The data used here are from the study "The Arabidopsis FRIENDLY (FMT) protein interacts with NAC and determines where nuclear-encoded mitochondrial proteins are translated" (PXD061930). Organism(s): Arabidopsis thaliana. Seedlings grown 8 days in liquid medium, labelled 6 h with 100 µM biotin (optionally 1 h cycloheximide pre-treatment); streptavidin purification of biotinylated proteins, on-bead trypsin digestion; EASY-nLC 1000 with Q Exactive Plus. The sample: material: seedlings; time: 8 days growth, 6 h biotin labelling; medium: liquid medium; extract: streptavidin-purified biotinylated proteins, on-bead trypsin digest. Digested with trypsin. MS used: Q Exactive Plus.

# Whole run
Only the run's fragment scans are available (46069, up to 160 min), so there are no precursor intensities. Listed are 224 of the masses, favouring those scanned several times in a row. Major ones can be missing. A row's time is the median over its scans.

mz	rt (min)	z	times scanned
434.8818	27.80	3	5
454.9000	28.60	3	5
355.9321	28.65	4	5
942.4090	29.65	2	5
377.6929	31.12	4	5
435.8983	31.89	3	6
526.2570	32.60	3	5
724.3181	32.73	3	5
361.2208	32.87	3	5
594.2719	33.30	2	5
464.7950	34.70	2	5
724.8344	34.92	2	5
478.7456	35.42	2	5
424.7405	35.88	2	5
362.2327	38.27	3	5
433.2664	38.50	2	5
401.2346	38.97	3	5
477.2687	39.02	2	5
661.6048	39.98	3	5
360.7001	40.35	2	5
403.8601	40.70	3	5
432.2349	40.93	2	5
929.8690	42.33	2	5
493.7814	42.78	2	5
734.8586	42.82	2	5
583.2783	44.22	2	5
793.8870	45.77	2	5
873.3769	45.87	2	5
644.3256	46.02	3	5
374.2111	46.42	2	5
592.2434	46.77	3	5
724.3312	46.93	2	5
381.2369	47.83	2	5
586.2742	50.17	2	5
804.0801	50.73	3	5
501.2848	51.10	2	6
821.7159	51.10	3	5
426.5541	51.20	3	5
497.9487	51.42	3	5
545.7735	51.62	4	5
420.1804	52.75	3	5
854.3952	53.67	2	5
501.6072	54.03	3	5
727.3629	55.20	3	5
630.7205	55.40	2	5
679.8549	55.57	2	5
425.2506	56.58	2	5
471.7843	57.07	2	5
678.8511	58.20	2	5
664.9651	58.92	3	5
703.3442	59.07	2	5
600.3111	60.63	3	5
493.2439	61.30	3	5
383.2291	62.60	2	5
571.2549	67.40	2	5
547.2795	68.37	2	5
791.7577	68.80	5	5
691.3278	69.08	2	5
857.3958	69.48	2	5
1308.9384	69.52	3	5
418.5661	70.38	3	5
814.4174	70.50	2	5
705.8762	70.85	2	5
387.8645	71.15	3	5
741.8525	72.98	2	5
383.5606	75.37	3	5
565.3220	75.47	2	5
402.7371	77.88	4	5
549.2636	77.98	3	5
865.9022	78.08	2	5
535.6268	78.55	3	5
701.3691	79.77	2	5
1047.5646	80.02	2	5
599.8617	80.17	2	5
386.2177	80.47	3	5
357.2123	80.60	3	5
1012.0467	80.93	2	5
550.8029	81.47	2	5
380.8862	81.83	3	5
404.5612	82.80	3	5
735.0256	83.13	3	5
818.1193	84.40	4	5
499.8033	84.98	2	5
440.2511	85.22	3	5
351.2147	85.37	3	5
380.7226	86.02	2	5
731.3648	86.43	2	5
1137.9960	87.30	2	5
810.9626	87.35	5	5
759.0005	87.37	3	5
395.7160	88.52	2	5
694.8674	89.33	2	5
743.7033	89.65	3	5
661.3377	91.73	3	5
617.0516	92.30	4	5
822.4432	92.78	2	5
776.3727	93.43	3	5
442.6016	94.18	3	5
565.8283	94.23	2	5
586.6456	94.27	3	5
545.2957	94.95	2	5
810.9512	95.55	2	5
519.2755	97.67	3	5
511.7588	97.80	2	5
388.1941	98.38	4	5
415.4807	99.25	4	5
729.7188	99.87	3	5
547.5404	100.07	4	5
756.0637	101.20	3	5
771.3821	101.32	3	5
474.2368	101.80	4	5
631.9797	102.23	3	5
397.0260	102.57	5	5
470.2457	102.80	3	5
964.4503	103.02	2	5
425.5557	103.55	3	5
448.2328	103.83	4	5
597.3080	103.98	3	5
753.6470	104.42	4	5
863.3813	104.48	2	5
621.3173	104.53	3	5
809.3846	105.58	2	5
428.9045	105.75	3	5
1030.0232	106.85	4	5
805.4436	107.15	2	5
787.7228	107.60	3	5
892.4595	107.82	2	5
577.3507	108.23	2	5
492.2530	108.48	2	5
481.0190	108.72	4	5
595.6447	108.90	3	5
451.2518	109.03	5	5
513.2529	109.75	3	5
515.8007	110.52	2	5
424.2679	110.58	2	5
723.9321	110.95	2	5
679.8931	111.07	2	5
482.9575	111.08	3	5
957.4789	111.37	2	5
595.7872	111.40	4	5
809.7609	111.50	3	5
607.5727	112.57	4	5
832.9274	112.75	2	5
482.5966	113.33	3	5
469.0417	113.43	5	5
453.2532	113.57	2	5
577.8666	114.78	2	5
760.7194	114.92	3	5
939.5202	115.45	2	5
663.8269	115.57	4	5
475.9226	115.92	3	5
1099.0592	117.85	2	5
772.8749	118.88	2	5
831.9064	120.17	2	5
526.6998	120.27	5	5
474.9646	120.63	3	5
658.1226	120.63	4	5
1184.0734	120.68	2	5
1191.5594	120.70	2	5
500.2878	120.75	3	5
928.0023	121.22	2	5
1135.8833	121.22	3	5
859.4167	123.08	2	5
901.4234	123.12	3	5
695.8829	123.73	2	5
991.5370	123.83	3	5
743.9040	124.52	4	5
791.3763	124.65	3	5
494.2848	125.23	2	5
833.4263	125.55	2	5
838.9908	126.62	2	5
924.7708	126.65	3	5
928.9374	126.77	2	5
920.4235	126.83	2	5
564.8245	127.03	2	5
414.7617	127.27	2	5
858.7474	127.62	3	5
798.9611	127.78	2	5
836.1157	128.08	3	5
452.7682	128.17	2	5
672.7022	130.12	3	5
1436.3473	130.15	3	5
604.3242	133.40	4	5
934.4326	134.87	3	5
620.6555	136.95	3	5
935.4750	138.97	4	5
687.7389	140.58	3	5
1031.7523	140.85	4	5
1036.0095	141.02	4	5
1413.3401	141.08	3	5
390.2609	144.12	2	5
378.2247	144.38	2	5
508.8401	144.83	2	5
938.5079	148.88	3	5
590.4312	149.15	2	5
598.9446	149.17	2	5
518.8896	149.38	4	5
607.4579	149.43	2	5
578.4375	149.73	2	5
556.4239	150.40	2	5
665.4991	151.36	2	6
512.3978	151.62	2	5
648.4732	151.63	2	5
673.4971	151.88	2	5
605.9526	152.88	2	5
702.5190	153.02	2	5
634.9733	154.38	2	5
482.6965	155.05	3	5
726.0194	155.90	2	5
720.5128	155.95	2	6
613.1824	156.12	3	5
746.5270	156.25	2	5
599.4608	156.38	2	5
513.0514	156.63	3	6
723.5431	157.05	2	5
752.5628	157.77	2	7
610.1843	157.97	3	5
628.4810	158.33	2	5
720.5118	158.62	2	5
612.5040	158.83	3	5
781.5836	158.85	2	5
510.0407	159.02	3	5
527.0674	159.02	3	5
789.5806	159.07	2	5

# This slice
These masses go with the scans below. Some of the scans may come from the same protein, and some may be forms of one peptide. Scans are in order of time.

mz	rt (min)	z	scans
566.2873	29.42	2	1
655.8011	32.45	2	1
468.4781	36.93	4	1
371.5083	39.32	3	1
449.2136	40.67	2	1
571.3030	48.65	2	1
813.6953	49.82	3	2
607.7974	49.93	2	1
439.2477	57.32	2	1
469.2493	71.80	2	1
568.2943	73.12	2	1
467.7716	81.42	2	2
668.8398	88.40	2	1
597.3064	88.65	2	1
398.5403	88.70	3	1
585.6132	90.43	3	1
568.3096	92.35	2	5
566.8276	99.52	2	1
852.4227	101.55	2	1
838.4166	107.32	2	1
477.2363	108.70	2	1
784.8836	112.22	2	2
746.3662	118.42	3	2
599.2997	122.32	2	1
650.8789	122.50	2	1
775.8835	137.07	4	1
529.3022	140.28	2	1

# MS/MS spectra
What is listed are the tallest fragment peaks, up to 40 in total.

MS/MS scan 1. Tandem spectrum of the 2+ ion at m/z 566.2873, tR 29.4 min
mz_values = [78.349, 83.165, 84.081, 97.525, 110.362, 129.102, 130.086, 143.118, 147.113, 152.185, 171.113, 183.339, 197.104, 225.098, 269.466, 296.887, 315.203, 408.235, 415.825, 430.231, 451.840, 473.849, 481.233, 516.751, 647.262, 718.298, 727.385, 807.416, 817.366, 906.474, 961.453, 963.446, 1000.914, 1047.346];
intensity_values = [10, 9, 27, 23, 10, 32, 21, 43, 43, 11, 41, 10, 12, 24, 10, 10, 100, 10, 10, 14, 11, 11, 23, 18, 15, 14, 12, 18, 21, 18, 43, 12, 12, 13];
Assignments: -
Peptide: unassigned

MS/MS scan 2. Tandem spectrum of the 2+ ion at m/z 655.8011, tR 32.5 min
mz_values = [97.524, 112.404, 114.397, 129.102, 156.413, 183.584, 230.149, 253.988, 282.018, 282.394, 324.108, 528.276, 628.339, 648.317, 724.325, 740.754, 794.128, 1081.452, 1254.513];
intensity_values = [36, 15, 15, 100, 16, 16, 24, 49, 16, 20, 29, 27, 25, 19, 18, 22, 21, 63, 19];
Assignments:
230.149  b2
724.325  y6
1081.452  y10
Peptide: TKDGNAGEEFSR
Certainty: possible, 60%
Source protein: TNF receptor-associated factor homolog 1a (TRAF1A, Q8RY18), if the peptide is right

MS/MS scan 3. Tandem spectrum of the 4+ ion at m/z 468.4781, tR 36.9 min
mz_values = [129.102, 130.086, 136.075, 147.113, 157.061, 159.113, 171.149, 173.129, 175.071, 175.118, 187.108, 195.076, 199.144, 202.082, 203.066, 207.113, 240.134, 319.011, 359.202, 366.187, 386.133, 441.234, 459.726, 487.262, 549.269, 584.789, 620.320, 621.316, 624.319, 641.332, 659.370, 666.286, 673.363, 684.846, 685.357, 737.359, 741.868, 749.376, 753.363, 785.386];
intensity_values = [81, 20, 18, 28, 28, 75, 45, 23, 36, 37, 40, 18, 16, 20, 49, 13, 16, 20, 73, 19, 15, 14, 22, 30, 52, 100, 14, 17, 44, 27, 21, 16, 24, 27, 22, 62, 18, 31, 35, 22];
Assignments:
159.113  a2
175.071  internal-SD-CO
175.118  y1
187.108  b2
202.082  internal-SN
203.066  internal-SD
359.202  y3
441.234  y7²⁺
487.262  y4
549.269  y9²⁺
584.789  y10²⁺
624.319  y5
641.332  y11²⁺
684.846  y12²⁺
741.868  y13²⁺
753.363  y6
785.386  y14²⁺
Peptide: VSDSNSLASEKEHQPSR
Certainty: confident, 99%
Source protein: TNF receptor-associated factor homolog 1a (TRAF1A, Q8RY18)

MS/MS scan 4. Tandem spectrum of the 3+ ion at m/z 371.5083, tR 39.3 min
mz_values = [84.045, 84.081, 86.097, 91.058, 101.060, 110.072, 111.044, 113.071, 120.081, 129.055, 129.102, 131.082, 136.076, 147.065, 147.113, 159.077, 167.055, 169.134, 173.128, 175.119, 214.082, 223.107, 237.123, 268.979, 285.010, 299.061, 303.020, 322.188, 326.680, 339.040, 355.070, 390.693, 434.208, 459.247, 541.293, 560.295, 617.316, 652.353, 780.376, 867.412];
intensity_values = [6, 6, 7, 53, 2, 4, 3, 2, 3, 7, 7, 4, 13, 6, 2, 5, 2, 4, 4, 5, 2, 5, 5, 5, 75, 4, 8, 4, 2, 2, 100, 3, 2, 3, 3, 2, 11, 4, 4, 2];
Assignments:
110.072  H immonium
120.081  F immonium
131.082  a2
136.076  Y immonium
159.077  b2
175.119  y1
322.188  y2
390.693  y6²⁺
434.208  y7²⁺
459.247  y3
560.295  y4
617.316  y5
780.376  y6
867.412  y7
Peptide: TGSSYGTHFR
Certainty: confident, 99%
Source protein: Chorismate synthase, chloroplastic (EMB1144, P57720)

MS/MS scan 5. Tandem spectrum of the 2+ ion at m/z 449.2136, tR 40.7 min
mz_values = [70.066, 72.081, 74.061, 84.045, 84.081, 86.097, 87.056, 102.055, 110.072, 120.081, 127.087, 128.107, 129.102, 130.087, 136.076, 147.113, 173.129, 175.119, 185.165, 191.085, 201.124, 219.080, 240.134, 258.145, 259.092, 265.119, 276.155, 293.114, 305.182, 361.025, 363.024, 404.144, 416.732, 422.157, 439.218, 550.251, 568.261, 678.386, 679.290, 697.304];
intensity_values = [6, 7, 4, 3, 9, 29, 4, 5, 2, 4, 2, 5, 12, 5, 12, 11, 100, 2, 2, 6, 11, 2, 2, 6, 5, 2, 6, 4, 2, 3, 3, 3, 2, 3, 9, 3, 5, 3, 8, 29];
Assignments:
84.045  E-H2O immonium
84.081  K-NH3 immonium
86.097  L/I immonium
102.055  E immonium
129.102  y1-H2O
130.087  y1-NH3
136.076  Y immonium
147.113  y1
173.129  a2
201.124  b2
258.145  y2-H2O
259.092  internal-EE
265.119  internal-EY-CO
276.155  y2
293.114  internal-EY
404.144  internal-EEY-H2O
422.157  internal-EEY
439.218  y3
550.251  y4-H2O
568.261  y4
679.290  y5-H2O
697.304  y5
Peptide: SIEEYEK
Certainty: confident, 99%
Source protein: 4-hydroxyphenylpyruvate dioxygenase (HPD, P93836)

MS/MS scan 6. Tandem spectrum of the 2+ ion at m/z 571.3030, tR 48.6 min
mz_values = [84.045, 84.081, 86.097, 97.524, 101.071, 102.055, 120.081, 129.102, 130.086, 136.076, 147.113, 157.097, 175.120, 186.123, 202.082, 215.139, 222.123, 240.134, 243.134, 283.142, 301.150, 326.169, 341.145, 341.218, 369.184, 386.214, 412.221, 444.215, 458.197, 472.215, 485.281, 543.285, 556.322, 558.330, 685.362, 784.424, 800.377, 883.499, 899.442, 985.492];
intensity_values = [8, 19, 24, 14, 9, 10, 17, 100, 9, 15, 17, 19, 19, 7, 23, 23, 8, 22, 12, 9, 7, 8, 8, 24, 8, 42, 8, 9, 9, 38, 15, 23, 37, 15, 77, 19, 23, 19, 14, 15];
Assignments:
84.045  E-H2O immonium
102.055  E immonium
129.102  a2
157.097  b2
175.120  y1
202.082  internal-SN
283.142  internal-VSN-H2O
301.150  internal-VSN
341.145  b4-NH3
369.184  y3-NH3
386.214  y3
485.281  y4
556.322  y5
685.362  y6
784.424  y7
985.492  y9
Peptide: GVSNVEAVPNR
Certainty: confident, 99%
Source protein: TNF receptor-associated factor homolog 1a (TRAF1A, Q8RY18)

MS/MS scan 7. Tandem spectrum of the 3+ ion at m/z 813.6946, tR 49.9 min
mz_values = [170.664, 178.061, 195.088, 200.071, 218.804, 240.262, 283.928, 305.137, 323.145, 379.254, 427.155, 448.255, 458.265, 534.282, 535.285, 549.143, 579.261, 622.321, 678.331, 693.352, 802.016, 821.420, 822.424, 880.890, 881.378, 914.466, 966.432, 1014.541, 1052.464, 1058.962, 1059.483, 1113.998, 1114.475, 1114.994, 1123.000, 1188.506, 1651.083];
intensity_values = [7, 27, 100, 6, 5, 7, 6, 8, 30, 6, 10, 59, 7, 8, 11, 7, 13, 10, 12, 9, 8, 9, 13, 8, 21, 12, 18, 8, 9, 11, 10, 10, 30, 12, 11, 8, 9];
Assignments:
195.088  b2
305.137  b3-H2O
323.145  b3
448.255  y4
535.285  y5
579.261  b6
622.321  y6
678.331  b7
693.352  y7
821.420  y9
881.378  y17²⁺
966.432  y19²⁺
1058.962  y21²⁺
1113.998  y22-H2O²⁺
1114.475  y22-NH3²⁺
1123.000  y22²⁺
1188.506  y12
Peptide: GHQNAAVSENQN[Deamidated]HDDGAASSPGFK
Certainty: possible, 40%
Alternative assignments: GHQNAAVSEN[Deamidated]QNHDDGAASSPGFK (unlikely, 30%); GHQNAAVSENQNHDDGAASSPGFK picked at isotope +1 (unlikely, 5%)
Source protein: 4-hydroxyphenylpyruvate dioxygenase (HPD, P93836), if the peptide is right

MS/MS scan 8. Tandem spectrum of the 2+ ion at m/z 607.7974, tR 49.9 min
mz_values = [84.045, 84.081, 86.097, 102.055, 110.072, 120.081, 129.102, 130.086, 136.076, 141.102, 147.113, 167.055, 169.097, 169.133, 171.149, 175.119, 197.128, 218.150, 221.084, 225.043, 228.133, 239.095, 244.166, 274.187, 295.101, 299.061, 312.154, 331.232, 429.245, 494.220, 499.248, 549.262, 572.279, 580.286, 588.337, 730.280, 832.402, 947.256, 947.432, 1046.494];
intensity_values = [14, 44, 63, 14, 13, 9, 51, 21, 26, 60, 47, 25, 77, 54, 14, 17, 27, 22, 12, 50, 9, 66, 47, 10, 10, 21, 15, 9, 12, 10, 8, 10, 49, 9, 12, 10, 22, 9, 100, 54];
Assignments:
84.045  E-H2O immonium
84.081  K-NH3 immonium
86.097  L/I immonium
102.055  E immonium
129.102  y1-H2O
130.086  y1-NH3
141.102  a2
147.113  y1
169.097  b2
169.133  internal-PV-CO
197.128  internal-PV
218.150  y2
312.154  internal-PVD
331.232  y3
494.220  b5-H2O
572.279  y10²⁺
588.337  y5
832.402  y7
947.432  y8
1046.494  y9
Peptide: APVDEDEQLAK
Certainty: confident, 99%
Source protein: Protein DA1-related 6 (DAR6, Q9FJX8)

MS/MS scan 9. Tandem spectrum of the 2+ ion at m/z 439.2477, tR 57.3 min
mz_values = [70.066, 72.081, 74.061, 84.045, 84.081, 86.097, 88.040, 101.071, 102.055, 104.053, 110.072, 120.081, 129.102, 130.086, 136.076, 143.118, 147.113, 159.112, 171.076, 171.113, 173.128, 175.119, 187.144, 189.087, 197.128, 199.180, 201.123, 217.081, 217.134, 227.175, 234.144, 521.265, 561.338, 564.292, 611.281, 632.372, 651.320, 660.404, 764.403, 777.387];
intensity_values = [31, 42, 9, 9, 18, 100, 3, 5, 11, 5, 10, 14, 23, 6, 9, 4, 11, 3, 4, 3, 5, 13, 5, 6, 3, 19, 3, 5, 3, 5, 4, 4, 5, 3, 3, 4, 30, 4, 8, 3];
Assignments:
84.045  Q-NH3 immonium
86.097  L/I immonium
101.071  Q immonium
120.081  F immonium
173.128  internal-LS-CO
175.119  y1
199.180  a2
201.123  internal-LS
227.175  b2
564.292  y4
651.320  y5
764.403  y6
Peptide: ILSQFNR
Certainty: probable, 95%
Source protein: Exocyst complex component SEC10a (SEC10a, X5JA13) (or a close relative)

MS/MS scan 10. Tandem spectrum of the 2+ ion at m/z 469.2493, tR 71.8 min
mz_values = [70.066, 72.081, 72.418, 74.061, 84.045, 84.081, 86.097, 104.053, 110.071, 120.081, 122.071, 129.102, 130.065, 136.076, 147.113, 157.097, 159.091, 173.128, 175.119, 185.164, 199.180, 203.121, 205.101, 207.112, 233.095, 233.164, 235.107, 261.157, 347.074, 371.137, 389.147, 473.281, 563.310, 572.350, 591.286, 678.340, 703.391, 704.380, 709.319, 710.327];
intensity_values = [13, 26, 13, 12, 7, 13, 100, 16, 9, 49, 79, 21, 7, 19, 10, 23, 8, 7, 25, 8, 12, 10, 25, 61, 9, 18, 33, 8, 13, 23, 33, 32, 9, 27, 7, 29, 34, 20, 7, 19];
Assignments:
72.081  V immonium
84.045  Q-NH3 immonium
104.053  M immonium
120.081  F immonium
175.119  y1
207.112  a2
235.107  b2
473.281  y4
572.350  y5
703.391  y6
Peptide: SFMVAVQR
Certainty: confident, 99%
Source protein: Exocyst complex component SEC10a (SEC10a, X5JA13) (or a close relative)

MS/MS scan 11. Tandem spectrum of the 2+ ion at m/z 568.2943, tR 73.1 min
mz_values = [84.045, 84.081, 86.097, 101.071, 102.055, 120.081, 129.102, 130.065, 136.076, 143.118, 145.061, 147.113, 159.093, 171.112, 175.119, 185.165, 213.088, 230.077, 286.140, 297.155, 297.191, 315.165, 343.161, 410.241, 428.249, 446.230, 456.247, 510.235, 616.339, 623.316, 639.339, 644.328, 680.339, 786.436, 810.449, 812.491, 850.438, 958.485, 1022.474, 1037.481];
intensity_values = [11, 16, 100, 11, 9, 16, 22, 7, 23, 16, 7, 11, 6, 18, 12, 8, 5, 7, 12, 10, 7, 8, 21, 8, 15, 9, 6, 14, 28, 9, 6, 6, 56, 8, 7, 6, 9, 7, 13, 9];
Assignments:
86.097  L/I immonium
143.118  a2
171.112  b2
175.119  y1
230.077  internal-GDG
286.140  b3
315.165  a4
343.161  b4
428.249  a5
456.247  b5
510.235  y4
616.339  y6-CH4SO
623.316  y5
680.339  y6
850.438  y8
Peptide: LGDGLGLTM[Oxidation]SR
Certainty: confident, 99%
Source protein: Transducin/WD40 repeat-like superfamily protein (TWD40-1, F4J0P2)

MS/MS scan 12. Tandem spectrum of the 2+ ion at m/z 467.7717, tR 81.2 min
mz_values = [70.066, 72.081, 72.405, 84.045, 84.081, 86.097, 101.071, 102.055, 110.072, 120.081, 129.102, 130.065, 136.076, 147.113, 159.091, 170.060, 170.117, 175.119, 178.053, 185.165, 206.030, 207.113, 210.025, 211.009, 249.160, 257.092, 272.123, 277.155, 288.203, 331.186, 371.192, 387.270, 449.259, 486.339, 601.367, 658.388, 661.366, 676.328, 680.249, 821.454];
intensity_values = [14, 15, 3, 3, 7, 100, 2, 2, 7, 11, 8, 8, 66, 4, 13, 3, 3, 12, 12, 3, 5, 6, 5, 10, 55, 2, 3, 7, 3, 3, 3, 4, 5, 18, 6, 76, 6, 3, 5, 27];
Assignments:
72.081  V immonium
86.097  L/I immonium
136.076  Y immonium
175.119  y1
249.160  a2
272.123  internal-GDV
277.155  b2
288.203  y2
371.192  internal-GDVV
387.270  y3
486.339  y4
601.367  y5
658.388  y6
821.454  y7
Peptide: LYGDVVLR
Certainty: confident, 99%
Source protein: 4-hydroxyphenylpyruvate dioxygenase (HPD, P93836)

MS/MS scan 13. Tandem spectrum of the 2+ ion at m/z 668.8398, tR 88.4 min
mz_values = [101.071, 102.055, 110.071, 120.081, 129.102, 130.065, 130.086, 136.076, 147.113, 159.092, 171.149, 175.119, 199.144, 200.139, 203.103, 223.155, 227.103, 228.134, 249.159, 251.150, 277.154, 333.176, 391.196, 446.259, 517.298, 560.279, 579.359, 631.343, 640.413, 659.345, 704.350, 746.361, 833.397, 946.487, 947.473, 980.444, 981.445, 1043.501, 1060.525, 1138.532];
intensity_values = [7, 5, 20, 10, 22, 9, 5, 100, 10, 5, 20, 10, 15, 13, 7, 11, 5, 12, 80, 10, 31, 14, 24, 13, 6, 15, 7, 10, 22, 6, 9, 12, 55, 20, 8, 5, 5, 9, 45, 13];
Assignments:
102.055  E immonium
129.102  y1-H2O
130.086  y1-NH3
136.076  Y immonium
147.113  y1
200.139  internal-LN-CO
228.134  internal-LN
249.159  a2
277.154  b2
333.176  y3
391.196  b3
446.259  y4
517.298  y5
631.343  y6
746.361  y7
833.397  y8
946.487  y9
1043.501  b10-H2O
1060.525  y10
Peptide: YLNLSDNALGEK
Certainty: confident, 99%
Source protein: RAN GTPase-activating protein 1 (RANGAP1, Q9LE82)

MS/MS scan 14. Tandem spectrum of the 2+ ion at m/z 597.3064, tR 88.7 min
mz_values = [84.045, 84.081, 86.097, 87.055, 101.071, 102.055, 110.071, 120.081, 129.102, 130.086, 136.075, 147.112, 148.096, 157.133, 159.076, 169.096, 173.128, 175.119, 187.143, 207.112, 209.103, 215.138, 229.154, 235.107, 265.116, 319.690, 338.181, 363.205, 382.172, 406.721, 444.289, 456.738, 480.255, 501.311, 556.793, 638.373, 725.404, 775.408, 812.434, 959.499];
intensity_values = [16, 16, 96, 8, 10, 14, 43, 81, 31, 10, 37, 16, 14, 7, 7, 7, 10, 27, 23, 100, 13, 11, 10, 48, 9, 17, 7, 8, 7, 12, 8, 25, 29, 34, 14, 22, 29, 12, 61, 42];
Assignments:
86.097  L/I immonium
110.071  H immonium
120.081  F immonium
175.119  y1
207.112  a2
235.107  b2
319.690  y6²⁺
363.205  y7²⁺
382.172  b3
406.721  y8²⁺
444.289  y4
480.255  y9²⁺
501.311  y5
638.373  y6
725.404  y7
812.434  y8
959.499  y9
Peptide: SFFSSHGLGVR
Certainty: confident, 99%
Source protein: 4-hydroxyphenylpyruvate dioxygenase (HPD, P93836)

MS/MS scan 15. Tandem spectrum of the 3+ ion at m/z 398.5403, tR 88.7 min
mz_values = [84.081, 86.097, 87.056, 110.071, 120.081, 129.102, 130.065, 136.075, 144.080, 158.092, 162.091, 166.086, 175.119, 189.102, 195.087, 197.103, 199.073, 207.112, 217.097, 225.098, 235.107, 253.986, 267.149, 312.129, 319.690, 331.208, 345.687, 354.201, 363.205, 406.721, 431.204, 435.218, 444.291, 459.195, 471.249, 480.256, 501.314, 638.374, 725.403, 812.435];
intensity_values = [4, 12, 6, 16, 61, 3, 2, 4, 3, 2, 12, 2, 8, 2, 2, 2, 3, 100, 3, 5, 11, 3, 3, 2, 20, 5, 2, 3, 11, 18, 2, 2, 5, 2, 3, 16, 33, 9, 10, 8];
Same neutral mass as scan 14, in a different charge state and at about the same time. The peaks in common include scan 14's y5, y6, y6²⁺, y7, y7²⁺, y8, y8²⁺ and y9²⁺.
Assignments:
86.097  L/I immonium
110.071  H immonium
120.081  F immonium
158.092  y1-NH3
175.119  y1
195.087  internal-HG
197.103  internal-SH-CO
207.112  a2
217.097  b2-H2O
225.098  internal-SH
235.107  b2
312.129  internal-SSH
319.690  y6²⁺
331.208  y3
354.201  y7-H2O²⁺
363.205  y7²⁺
406.721  y8²⁺
444.291  y4
459.195  internal-FSSH
471.249  y9-H2O²⁺
480.256  y9²⁺
501.314  y5
638.374  y6
725.403  y7
812.435  y8
Peptide: SFFSSHGLGVR
Certainty: confident, 99%
Source protein: 4-hydroxyphenylpyruvate dioxygenase (HPD, P93836)

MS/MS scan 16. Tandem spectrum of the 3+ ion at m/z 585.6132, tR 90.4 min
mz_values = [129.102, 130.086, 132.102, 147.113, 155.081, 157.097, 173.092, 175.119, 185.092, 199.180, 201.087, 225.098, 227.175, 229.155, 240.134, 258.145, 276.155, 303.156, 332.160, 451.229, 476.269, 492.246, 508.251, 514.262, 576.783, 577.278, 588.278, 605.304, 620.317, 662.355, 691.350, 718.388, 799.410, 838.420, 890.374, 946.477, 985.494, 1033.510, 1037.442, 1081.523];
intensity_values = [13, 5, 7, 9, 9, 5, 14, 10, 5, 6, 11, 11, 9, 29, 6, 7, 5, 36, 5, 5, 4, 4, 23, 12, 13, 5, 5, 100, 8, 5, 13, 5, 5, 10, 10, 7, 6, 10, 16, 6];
Assignments:
155.081  internal-PG
173.092  a2
175.119  y1
201.087  b2
240.134  internal-EK-H2O
258.145  internal-EK
303.156  y5²⁺
451.229  y3
492.246  internal-KSEF
508.251  y4
588.278  y5-NH3
605.304  y5
718.388  y6
890.374  b8
1037.442  b9
1081.523  y9
Peptide: AEDTEKSEFLPGFER
Certainty: confident, 99%
Source protein: 4-hydroxyphenylpyruvate dioxygenase (HPD, P93836)
Looks chimeric with: HSFHWSLEK, 2+, precursor 585.79. Ions: y1 147.113, b2 225.098, y2 276.155, y4 476.269, y5 662.355, y6 799.410, y7 946.477, y8 1033.510

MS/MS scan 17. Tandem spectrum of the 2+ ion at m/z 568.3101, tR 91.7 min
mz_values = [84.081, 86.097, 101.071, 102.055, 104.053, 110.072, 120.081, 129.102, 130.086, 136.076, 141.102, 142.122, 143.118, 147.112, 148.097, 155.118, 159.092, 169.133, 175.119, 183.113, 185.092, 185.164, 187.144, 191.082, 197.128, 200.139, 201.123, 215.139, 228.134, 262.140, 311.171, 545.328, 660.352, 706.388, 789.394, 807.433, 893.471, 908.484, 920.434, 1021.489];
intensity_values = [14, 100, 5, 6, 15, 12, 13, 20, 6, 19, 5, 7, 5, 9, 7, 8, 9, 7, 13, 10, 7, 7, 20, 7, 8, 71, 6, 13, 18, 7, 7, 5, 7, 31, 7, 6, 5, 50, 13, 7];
Assignments:
86.097  L/I immonium
120.081  F immonium
175.119  y1
183.113  internal-SI-H2O
185.092  internal-PS
187.144  internal-IT-CO
197.128  internal-IT-H2O
200.139  a2
201.123  internal-SI
215.139  internal-IT
228.134  b2
311.171  b3-H2O
706.388  y6
807.433  y7
908.484  y8
Peptide: NITTPSIFSR
Certainty: probable, 90%
Source protein: RAN GTPase-activating protein 1 (RANGAP1, Q9LE82)

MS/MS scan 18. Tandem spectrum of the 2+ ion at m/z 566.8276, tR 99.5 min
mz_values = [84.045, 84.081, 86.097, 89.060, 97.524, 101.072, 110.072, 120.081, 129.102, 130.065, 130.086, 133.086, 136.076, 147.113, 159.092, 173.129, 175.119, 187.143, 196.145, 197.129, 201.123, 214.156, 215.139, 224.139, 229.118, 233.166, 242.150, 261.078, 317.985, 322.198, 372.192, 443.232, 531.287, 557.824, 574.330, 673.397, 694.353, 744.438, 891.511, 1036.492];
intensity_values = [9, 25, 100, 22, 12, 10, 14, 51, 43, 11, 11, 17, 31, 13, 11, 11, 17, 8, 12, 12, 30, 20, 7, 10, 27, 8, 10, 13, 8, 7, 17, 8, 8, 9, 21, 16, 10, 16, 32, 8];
Assignments:
84.045  Q-NH3 immonium
86.097  L/I immonium
101.072  a1
120.081  F immonium
175.119  y1
214.156  a2
224.139  b2-H2O
242.150  b2
372.192  b3-NH3
443.232  b4-NH3
557.824  precursor-H2O²⁺
574.330  y5
673.397  y6
744.438  y7
891.511  y8
Peptide: QLFAVLQSAR
Certainty: confident, 99%
Source protein: Transducin/WD40 repeat-like superfamily protein (TWD40-1, F4J0P2)

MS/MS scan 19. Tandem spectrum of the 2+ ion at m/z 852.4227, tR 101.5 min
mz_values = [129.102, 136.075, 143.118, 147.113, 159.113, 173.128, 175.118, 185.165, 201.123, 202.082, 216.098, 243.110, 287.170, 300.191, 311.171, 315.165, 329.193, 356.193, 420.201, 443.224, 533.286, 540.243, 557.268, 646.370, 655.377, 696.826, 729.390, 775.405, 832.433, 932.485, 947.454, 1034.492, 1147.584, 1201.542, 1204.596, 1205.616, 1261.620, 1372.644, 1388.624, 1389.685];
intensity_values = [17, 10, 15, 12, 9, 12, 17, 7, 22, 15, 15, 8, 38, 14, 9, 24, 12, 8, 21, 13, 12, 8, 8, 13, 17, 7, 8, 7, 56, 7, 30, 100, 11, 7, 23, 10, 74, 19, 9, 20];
Assignments:
173.128  internal-IS-CO
175.118  y1
201.123  internal-IS
202.082  b3
243.110  internal-QGG
287.170  a4
315.165  b4
356.193  internal-GGIQ
420.201  y3
443.224  b5
533.286  y4
540.243  b7-NH3
557.268  b7
646.370  y5
775.405  y6
832.433  y7
947.454  y8
1034.492  y9
1147.584  y10
1204.596  y11
1261.620  y12
1372.644  y13-NH3
1389.685  y13
Peptide: SGGIQGGISN[Deamidated]GEIINMR
Certainty: confident, 99%
Source protein: Chorismate synthase, chloroplastic (EMB1144, P57720)

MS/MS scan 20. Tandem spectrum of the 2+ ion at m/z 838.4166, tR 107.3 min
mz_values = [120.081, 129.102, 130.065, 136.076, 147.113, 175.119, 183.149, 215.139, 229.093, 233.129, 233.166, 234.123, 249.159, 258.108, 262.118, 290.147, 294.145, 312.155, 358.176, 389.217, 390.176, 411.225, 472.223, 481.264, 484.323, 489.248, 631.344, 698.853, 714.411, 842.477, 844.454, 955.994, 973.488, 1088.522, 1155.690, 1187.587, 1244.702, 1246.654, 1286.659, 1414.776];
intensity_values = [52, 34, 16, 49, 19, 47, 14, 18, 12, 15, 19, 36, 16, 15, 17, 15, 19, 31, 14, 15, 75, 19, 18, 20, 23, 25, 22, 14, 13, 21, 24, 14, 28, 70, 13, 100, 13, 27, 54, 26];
Assignments:
120.081  F immonium
175.119  y1
234.123  a2
262.118  b2
290.147  y2
389.217  y3
390.176  b3
472.223  b4-NH3
489.248  b4
631.344  y5
698.853  y12-H2O²⁺
844.454  y7
973.488  y8
1088.522  y9
1187.587  y10
1286.659  y11
Peptide: NFQVVDENVELVDR
Certainty: confident, 99%
Source protein: Acyl-CoA-binding domain-containing protein 3 (ACBP3, Q9STX1)

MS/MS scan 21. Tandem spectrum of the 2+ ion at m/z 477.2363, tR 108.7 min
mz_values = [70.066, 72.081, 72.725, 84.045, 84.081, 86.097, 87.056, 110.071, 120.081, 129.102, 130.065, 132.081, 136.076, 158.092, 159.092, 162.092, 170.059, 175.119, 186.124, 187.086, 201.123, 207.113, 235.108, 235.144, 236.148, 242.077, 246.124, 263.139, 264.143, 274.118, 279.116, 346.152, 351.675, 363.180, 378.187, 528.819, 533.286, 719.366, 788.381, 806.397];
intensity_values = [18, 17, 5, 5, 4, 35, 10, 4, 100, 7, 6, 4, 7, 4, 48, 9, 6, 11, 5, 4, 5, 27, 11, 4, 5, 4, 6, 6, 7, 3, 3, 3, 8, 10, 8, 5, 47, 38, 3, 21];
Assignments:
86.097  L/I immonium
120.081  F immonium
158.092  y1-NH3
159.092  W immonium
175.119  y1
207.113  a2
235.108  b2
246.124  internal-SW-CO
274.118  internal-SW
346.152  y3-NH3
351.675  y6-NH3²⁺
363.180  y3
533.286  y5
719.366  y6
788.381  y7-H2O
806.397  y7
Peptide: FSWGLGMR
Certainty: confident, 99%
Source protein: 4-hydroxyphenylpyruvate dioxygenase (HPD, P93836)

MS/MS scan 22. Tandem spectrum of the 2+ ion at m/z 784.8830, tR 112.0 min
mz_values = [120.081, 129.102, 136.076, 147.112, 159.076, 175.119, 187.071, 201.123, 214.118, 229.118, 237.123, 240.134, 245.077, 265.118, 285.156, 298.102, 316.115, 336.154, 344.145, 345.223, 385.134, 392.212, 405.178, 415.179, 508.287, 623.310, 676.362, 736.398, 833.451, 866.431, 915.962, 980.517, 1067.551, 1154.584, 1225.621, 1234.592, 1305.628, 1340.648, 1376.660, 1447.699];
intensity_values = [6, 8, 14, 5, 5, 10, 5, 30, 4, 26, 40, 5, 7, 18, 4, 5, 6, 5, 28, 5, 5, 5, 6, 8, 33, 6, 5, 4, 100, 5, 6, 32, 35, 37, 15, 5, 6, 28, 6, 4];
Assignments:
120.081  F immonium
136.076  Y immonium
159.076  internal-AS
175.119  y1
187.071  internal-DA
201.123  a2
229.118  b2
245.077  internal-ED
298.102  internal-EDA-H2O
316.115  internal-EDA
344.145  b3
345.223  y3
415.179  b4
508.287  y4
623.310  y5
736.398  y6
833.451  y7
980.517  y8
1067.551  y9
1154.584  y10
1225.621  y11
1340.648  y12
Peptide: VEDASSFPLDYGIR
Certainty: confident, 99%
Source protein: 4-hydroxyphenylpyruvate dioxygenase (HPD, P93836)
Looks chimeric with: TYASVVAAAAAAAADKEDGGAVSSAK, 3+, precursor 784.73. Ions: y1 147.112, b2 265.118, b3 336.154, y4 392.212, y8 676.362, y13 1234.592, y14 1305.628, y15 1376.660, y16 1447.699

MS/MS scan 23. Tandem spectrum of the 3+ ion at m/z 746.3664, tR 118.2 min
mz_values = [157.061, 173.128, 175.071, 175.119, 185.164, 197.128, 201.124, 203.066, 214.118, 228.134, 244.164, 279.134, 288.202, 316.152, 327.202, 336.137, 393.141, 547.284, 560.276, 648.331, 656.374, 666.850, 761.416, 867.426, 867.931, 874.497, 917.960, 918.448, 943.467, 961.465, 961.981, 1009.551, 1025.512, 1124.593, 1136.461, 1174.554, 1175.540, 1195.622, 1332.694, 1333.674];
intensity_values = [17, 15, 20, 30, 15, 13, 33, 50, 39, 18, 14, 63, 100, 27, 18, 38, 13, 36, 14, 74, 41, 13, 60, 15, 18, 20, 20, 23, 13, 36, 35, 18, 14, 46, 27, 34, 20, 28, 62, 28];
Assignments:
173.128  internal-LS-CO
175.071  a2
175.119  y1
201.124  internal-LS
203.066  b2
288.202  y2
316.152  b3
547.284  y5
648.331  y6
666.850  y12²⁺
761.416  y7
867.426  y16²⁺
867.931  y16²⁺ isotope
874.497  y8
917.960  y17²⁺
961.465  y18²⁺
1124.593  y10
1195.622  y11
1332.694  y12
Peptide: SDLSTGNMVHASYLLTSGDLR
Certainty: confident, 99%
Source protein: 4-hydroxyphenylpyruvate dioxygenase (HPD, P93836)

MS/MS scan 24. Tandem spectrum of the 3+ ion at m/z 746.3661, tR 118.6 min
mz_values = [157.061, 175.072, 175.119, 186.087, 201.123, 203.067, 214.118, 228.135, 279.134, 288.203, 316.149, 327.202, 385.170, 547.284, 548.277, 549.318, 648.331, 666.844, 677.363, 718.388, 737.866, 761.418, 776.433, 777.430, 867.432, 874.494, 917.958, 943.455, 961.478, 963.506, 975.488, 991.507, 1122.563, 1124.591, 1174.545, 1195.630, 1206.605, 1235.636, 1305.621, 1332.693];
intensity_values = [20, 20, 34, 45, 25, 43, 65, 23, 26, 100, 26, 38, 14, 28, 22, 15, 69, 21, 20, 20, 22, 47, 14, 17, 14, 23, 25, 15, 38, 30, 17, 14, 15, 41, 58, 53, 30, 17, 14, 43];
The same precursor as scan 23 and at about the same time. Shared peaks include scan 23's y8, y10, y11, y12, y12²⁺, y16²⁺, y17²⁺ and y18²⁺.
Assignments:
175.072  a2
175.119  y1
201.123  internal-LS
203.067  b2
288.203  y2
316.149  b3
385.170  b4-H2O
547.284  y5
648.331  y6
666.844  y12²⁺
761.418  y7
867.432  y16²⁺
874.494  y8
917.958  y17²⁺
961.478  y18²⁺
1124.591  y10
1195.630  y11
1332.693  y12
Peptide: SDLSTGNMVHASYLLTSGDLR
Certainty: confident, 99%
Source protein: 4-hydroxyphenylpyruvate dioxygenase (HPD, P93836)
Looks chimeric with: QELFEQGLPFER, 2+, precursor 746.88. Ions: y6 718.388, y8 975.488, y9 1122.563, y10 1235.636

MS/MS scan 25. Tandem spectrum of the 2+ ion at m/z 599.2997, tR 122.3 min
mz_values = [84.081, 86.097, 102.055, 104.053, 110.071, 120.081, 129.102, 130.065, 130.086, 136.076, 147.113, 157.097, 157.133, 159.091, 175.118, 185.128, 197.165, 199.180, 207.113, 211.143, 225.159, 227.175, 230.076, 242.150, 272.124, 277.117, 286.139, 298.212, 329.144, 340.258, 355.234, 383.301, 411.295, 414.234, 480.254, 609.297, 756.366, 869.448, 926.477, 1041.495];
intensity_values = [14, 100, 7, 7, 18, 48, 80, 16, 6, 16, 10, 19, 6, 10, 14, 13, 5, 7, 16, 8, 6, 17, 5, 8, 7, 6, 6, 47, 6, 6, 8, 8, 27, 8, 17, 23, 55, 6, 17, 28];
Assignments:
86.097  L/I immonium
102.055  E immonium
120.081  F immonium
129.102  a2
157.097  b2
175.118  y1
272.124  b3
277.117  internal-FE
286.139  internal-DGL
329.144  b4
480.254  y4
609.297  y5
756.366  y6
869.448  y7
926.477  y8
1041.495  y9
Peptide: GVDGLFESFAR
Certainty: confident, 99%
Source protein: Exocyst complex component SEC10a (SEC10a, X5JA13) (or a close relative)

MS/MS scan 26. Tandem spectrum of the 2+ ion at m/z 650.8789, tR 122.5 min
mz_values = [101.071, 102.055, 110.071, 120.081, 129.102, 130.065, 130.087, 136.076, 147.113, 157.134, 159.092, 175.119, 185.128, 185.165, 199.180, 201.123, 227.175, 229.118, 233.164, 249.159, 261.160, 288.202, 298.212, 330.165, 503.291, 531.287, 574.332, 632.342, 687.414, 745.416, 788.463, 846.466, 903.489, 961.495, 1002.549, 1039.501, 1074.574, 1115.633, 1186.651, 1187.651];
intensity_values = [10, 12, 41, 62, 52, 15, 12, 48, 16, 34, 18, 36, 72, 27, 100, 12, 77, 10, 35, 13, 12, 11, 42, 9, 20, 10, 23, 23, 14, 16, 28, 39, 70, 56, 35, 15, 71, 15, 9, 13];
Assignments:
102.055  E immonium
175.119  y1
199.180  a2
227.175  b2
288.202  y2
330.165  internal-LDT
531.287  y4
632.342  y5
745.416  y6
846.466  y7
961.495  y8
1074.574  y9
1187.651  y10
Peptide: ILLDTLTENLR
Certainty: confident, 99%
Source protein: Tubulin-folding cofactor D (TFCD, Q8L5R3)

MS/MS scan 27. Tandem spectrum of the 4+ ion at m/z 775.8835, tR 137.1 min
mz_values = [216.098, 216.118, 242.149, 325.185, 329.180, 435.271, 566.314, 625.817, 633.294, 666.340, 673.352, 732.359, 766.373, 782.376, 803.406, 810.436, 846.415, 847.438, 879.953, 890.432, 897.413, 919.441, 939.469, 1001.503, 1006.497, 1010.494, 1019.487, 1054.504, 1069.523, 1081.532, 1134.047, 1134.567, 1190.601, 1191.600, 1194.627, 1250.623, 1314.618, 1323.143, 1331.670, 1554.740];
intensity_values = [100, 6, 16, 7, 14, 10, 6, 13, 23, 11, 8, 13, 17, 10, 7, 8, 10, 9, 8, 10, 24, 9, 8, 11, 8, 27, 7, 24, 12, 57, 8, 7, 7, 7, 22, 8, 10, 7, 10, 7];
Assignments:
216.098  b2
242.149  internal-QI
329.180  b3
435.271  y3
666.340  y11²⁺
766.373  y6
897.413  y7
1010.494  y8
1069.523  y19²⁺
1081.532  y9
1134.047  y20²⁺
1194.627  y10
1331.670  y11
Peptide: SQIQTYLEHNEGAGLQHLALMSEDIFR
Certainty: probable, 90%
Source protein: 4-hydroxyphenylpyruvate dioxygenase (HPD, P93836)

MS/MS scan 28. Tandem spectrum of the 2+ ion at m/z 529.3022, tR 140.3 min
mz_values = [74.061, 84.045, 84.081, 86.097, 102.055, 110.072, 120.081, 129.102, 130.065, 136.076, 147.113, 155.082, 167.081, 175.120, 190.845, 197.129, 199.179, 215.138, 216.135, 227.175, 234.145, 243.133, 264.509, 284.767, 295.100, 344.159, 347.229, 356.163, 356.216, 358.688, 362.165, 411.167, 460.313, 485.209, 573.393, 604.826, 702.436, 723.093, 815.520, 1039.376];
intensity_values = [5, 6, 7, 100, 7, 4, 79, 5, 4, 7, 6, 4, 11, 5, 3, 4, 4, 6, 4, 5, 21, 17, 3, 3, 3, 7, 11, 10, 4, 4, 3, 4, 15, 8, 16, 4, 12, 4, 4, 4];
Assignments:
84.045  a1
84.081  K-NH3 immonium
86.097  L/I immonium
102.055  E immonium
129.102  y1-H2O
147.113  y1
199.179  internal-LL-CO
215.138  internal-LE-CO
216.135  y2-H2O
227.175  internal-LL
234.145  y2
243.133  internal-LE
347.229  y3
356.163  b3
356.216  internal-LEL
460.313  y4
485.209  b4
573.393  y5
702.436  y6
815.520  y7
Peptide: [Gln->pyro-Glu]-QMLELLLSK
Certainty: confident, 99%
Source protein: Transducin/WD40 repeat-like superfamily protein (TWD40-1, F4J0P2)

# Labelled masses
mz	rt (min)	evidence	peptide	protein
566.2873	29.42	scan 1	not assigned	-
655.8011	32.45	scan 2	TKDGNAGEEFSR (uncertain)	TRAF1A, if the peptide is right
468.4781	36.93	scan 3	VSDSNSLASEKEHQPSR	TRAF1A
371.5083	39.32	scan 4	TGSSYGTHFR	EMB1144
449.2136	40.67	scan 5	SIEEYEK	HPD
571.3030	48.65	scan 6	GVSNVEAVPNR	TRAF1A
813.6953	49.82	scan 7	GHQNAAVSENQN[Deamidated]HDDGAASSPGFK (only a guess)	HPD, if the peptide is right
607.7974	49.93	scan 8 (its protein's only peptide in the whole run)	APVDEDEQLAK	DAR6 (rests on one peptide)
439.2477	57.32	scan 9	ILSQFNR	SEC10a (or a close relative)
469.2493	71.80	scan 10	SFMVAVQR	SEC10a (or a close relative)
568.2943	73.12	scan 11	LGDGLGLTM[Oxidation]SR	TWD40-1
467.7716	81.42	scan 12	LYGDVVLR	HPD
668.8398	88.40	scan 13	YLNLSDNALGEK	RANGAP1
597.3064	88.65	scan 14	SFFSSHGLGVR	HPD
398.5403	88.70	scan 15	SFFSSHGLGVR	HPD
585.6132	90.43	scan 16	AEDTEKSEFLPGFER	HPD
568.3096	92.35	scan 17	NITTPSIFSR	RANGAP1
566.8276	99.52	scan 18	QLFAVLQSAR	TWD40-1
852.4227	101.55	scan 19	SGGIQGGISN[Deamidated]GEIINMR	EMB1144
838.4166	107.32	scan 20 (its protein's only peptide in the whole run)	NFQVVDENVELVDR	ACBP3 (rests on one peptide)
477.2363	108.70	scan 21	FSWGLGMR	HPD
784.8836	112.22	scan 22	VEDASSFPLDYGIR	HPD
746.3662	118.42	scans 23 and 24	SDLSTGNMVHASYLLTSGDLR	HPD
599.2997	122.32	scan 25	GVDGLFESFAR	SEC10a (or a close relative)
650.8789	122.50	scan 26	ILLDTLTENLR	TFCD
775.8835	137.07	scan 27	SQIQTYLEHNEGAGLQHLALMSEDIFR	HPD
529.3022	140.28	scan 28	[Gln->pyro-Glu]-QMLELLLSK	TWD40-1

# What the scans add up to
- Scans 3 and 6: 2 peptides of TNF receptor-associated factor homolog 1a (TRAF1A, Q8RY18). These scans cover residues 613-629 and 707-717 of its 1055 residues. Scan 2 may belong here too.
- Scans 4 and 19: 2 peptides of Chorismate synthase, chloroplastic (EMB1144, P57720). These scans cover residues 51-60 and 334-350 of its 436 residues.
- Scans 5, 12, 14, 15, 16, 21, 22, 23, 24 and 27: 8 peptides of 4-hydroxyphenylpyruvate dioxygenase (HPD, P93836). These scans cover residues 64-71, 76-96, 130-140, 181-188, 194-222, 292-318 and 430-436 of its 445 residues. Scan 7 may belong here too.
- Scans 9, 10 and 25: 3 peptides of Exocyst complex component SEC10a (SEC10a, X5JA13). These scans cover residues 138-148, 286-292 and 592-599 of its 825 residues. Each could also come from a close relative.
- Scans 11, 18 and 28: 3 peptides of Transducin/WD40 repeat-like superfamily protein (TWD40-1, F4J0P2). These scans cover residues 357-366, 1180-1190 and 1515-1523 of its 1614 residues.
- Scans 13 and 17: 2 peptides of RAN GTPase-activating protein 1 (RANGAP1, Q9LE82). These scans cover residues 35-44 and 213-224 of its 535 residues.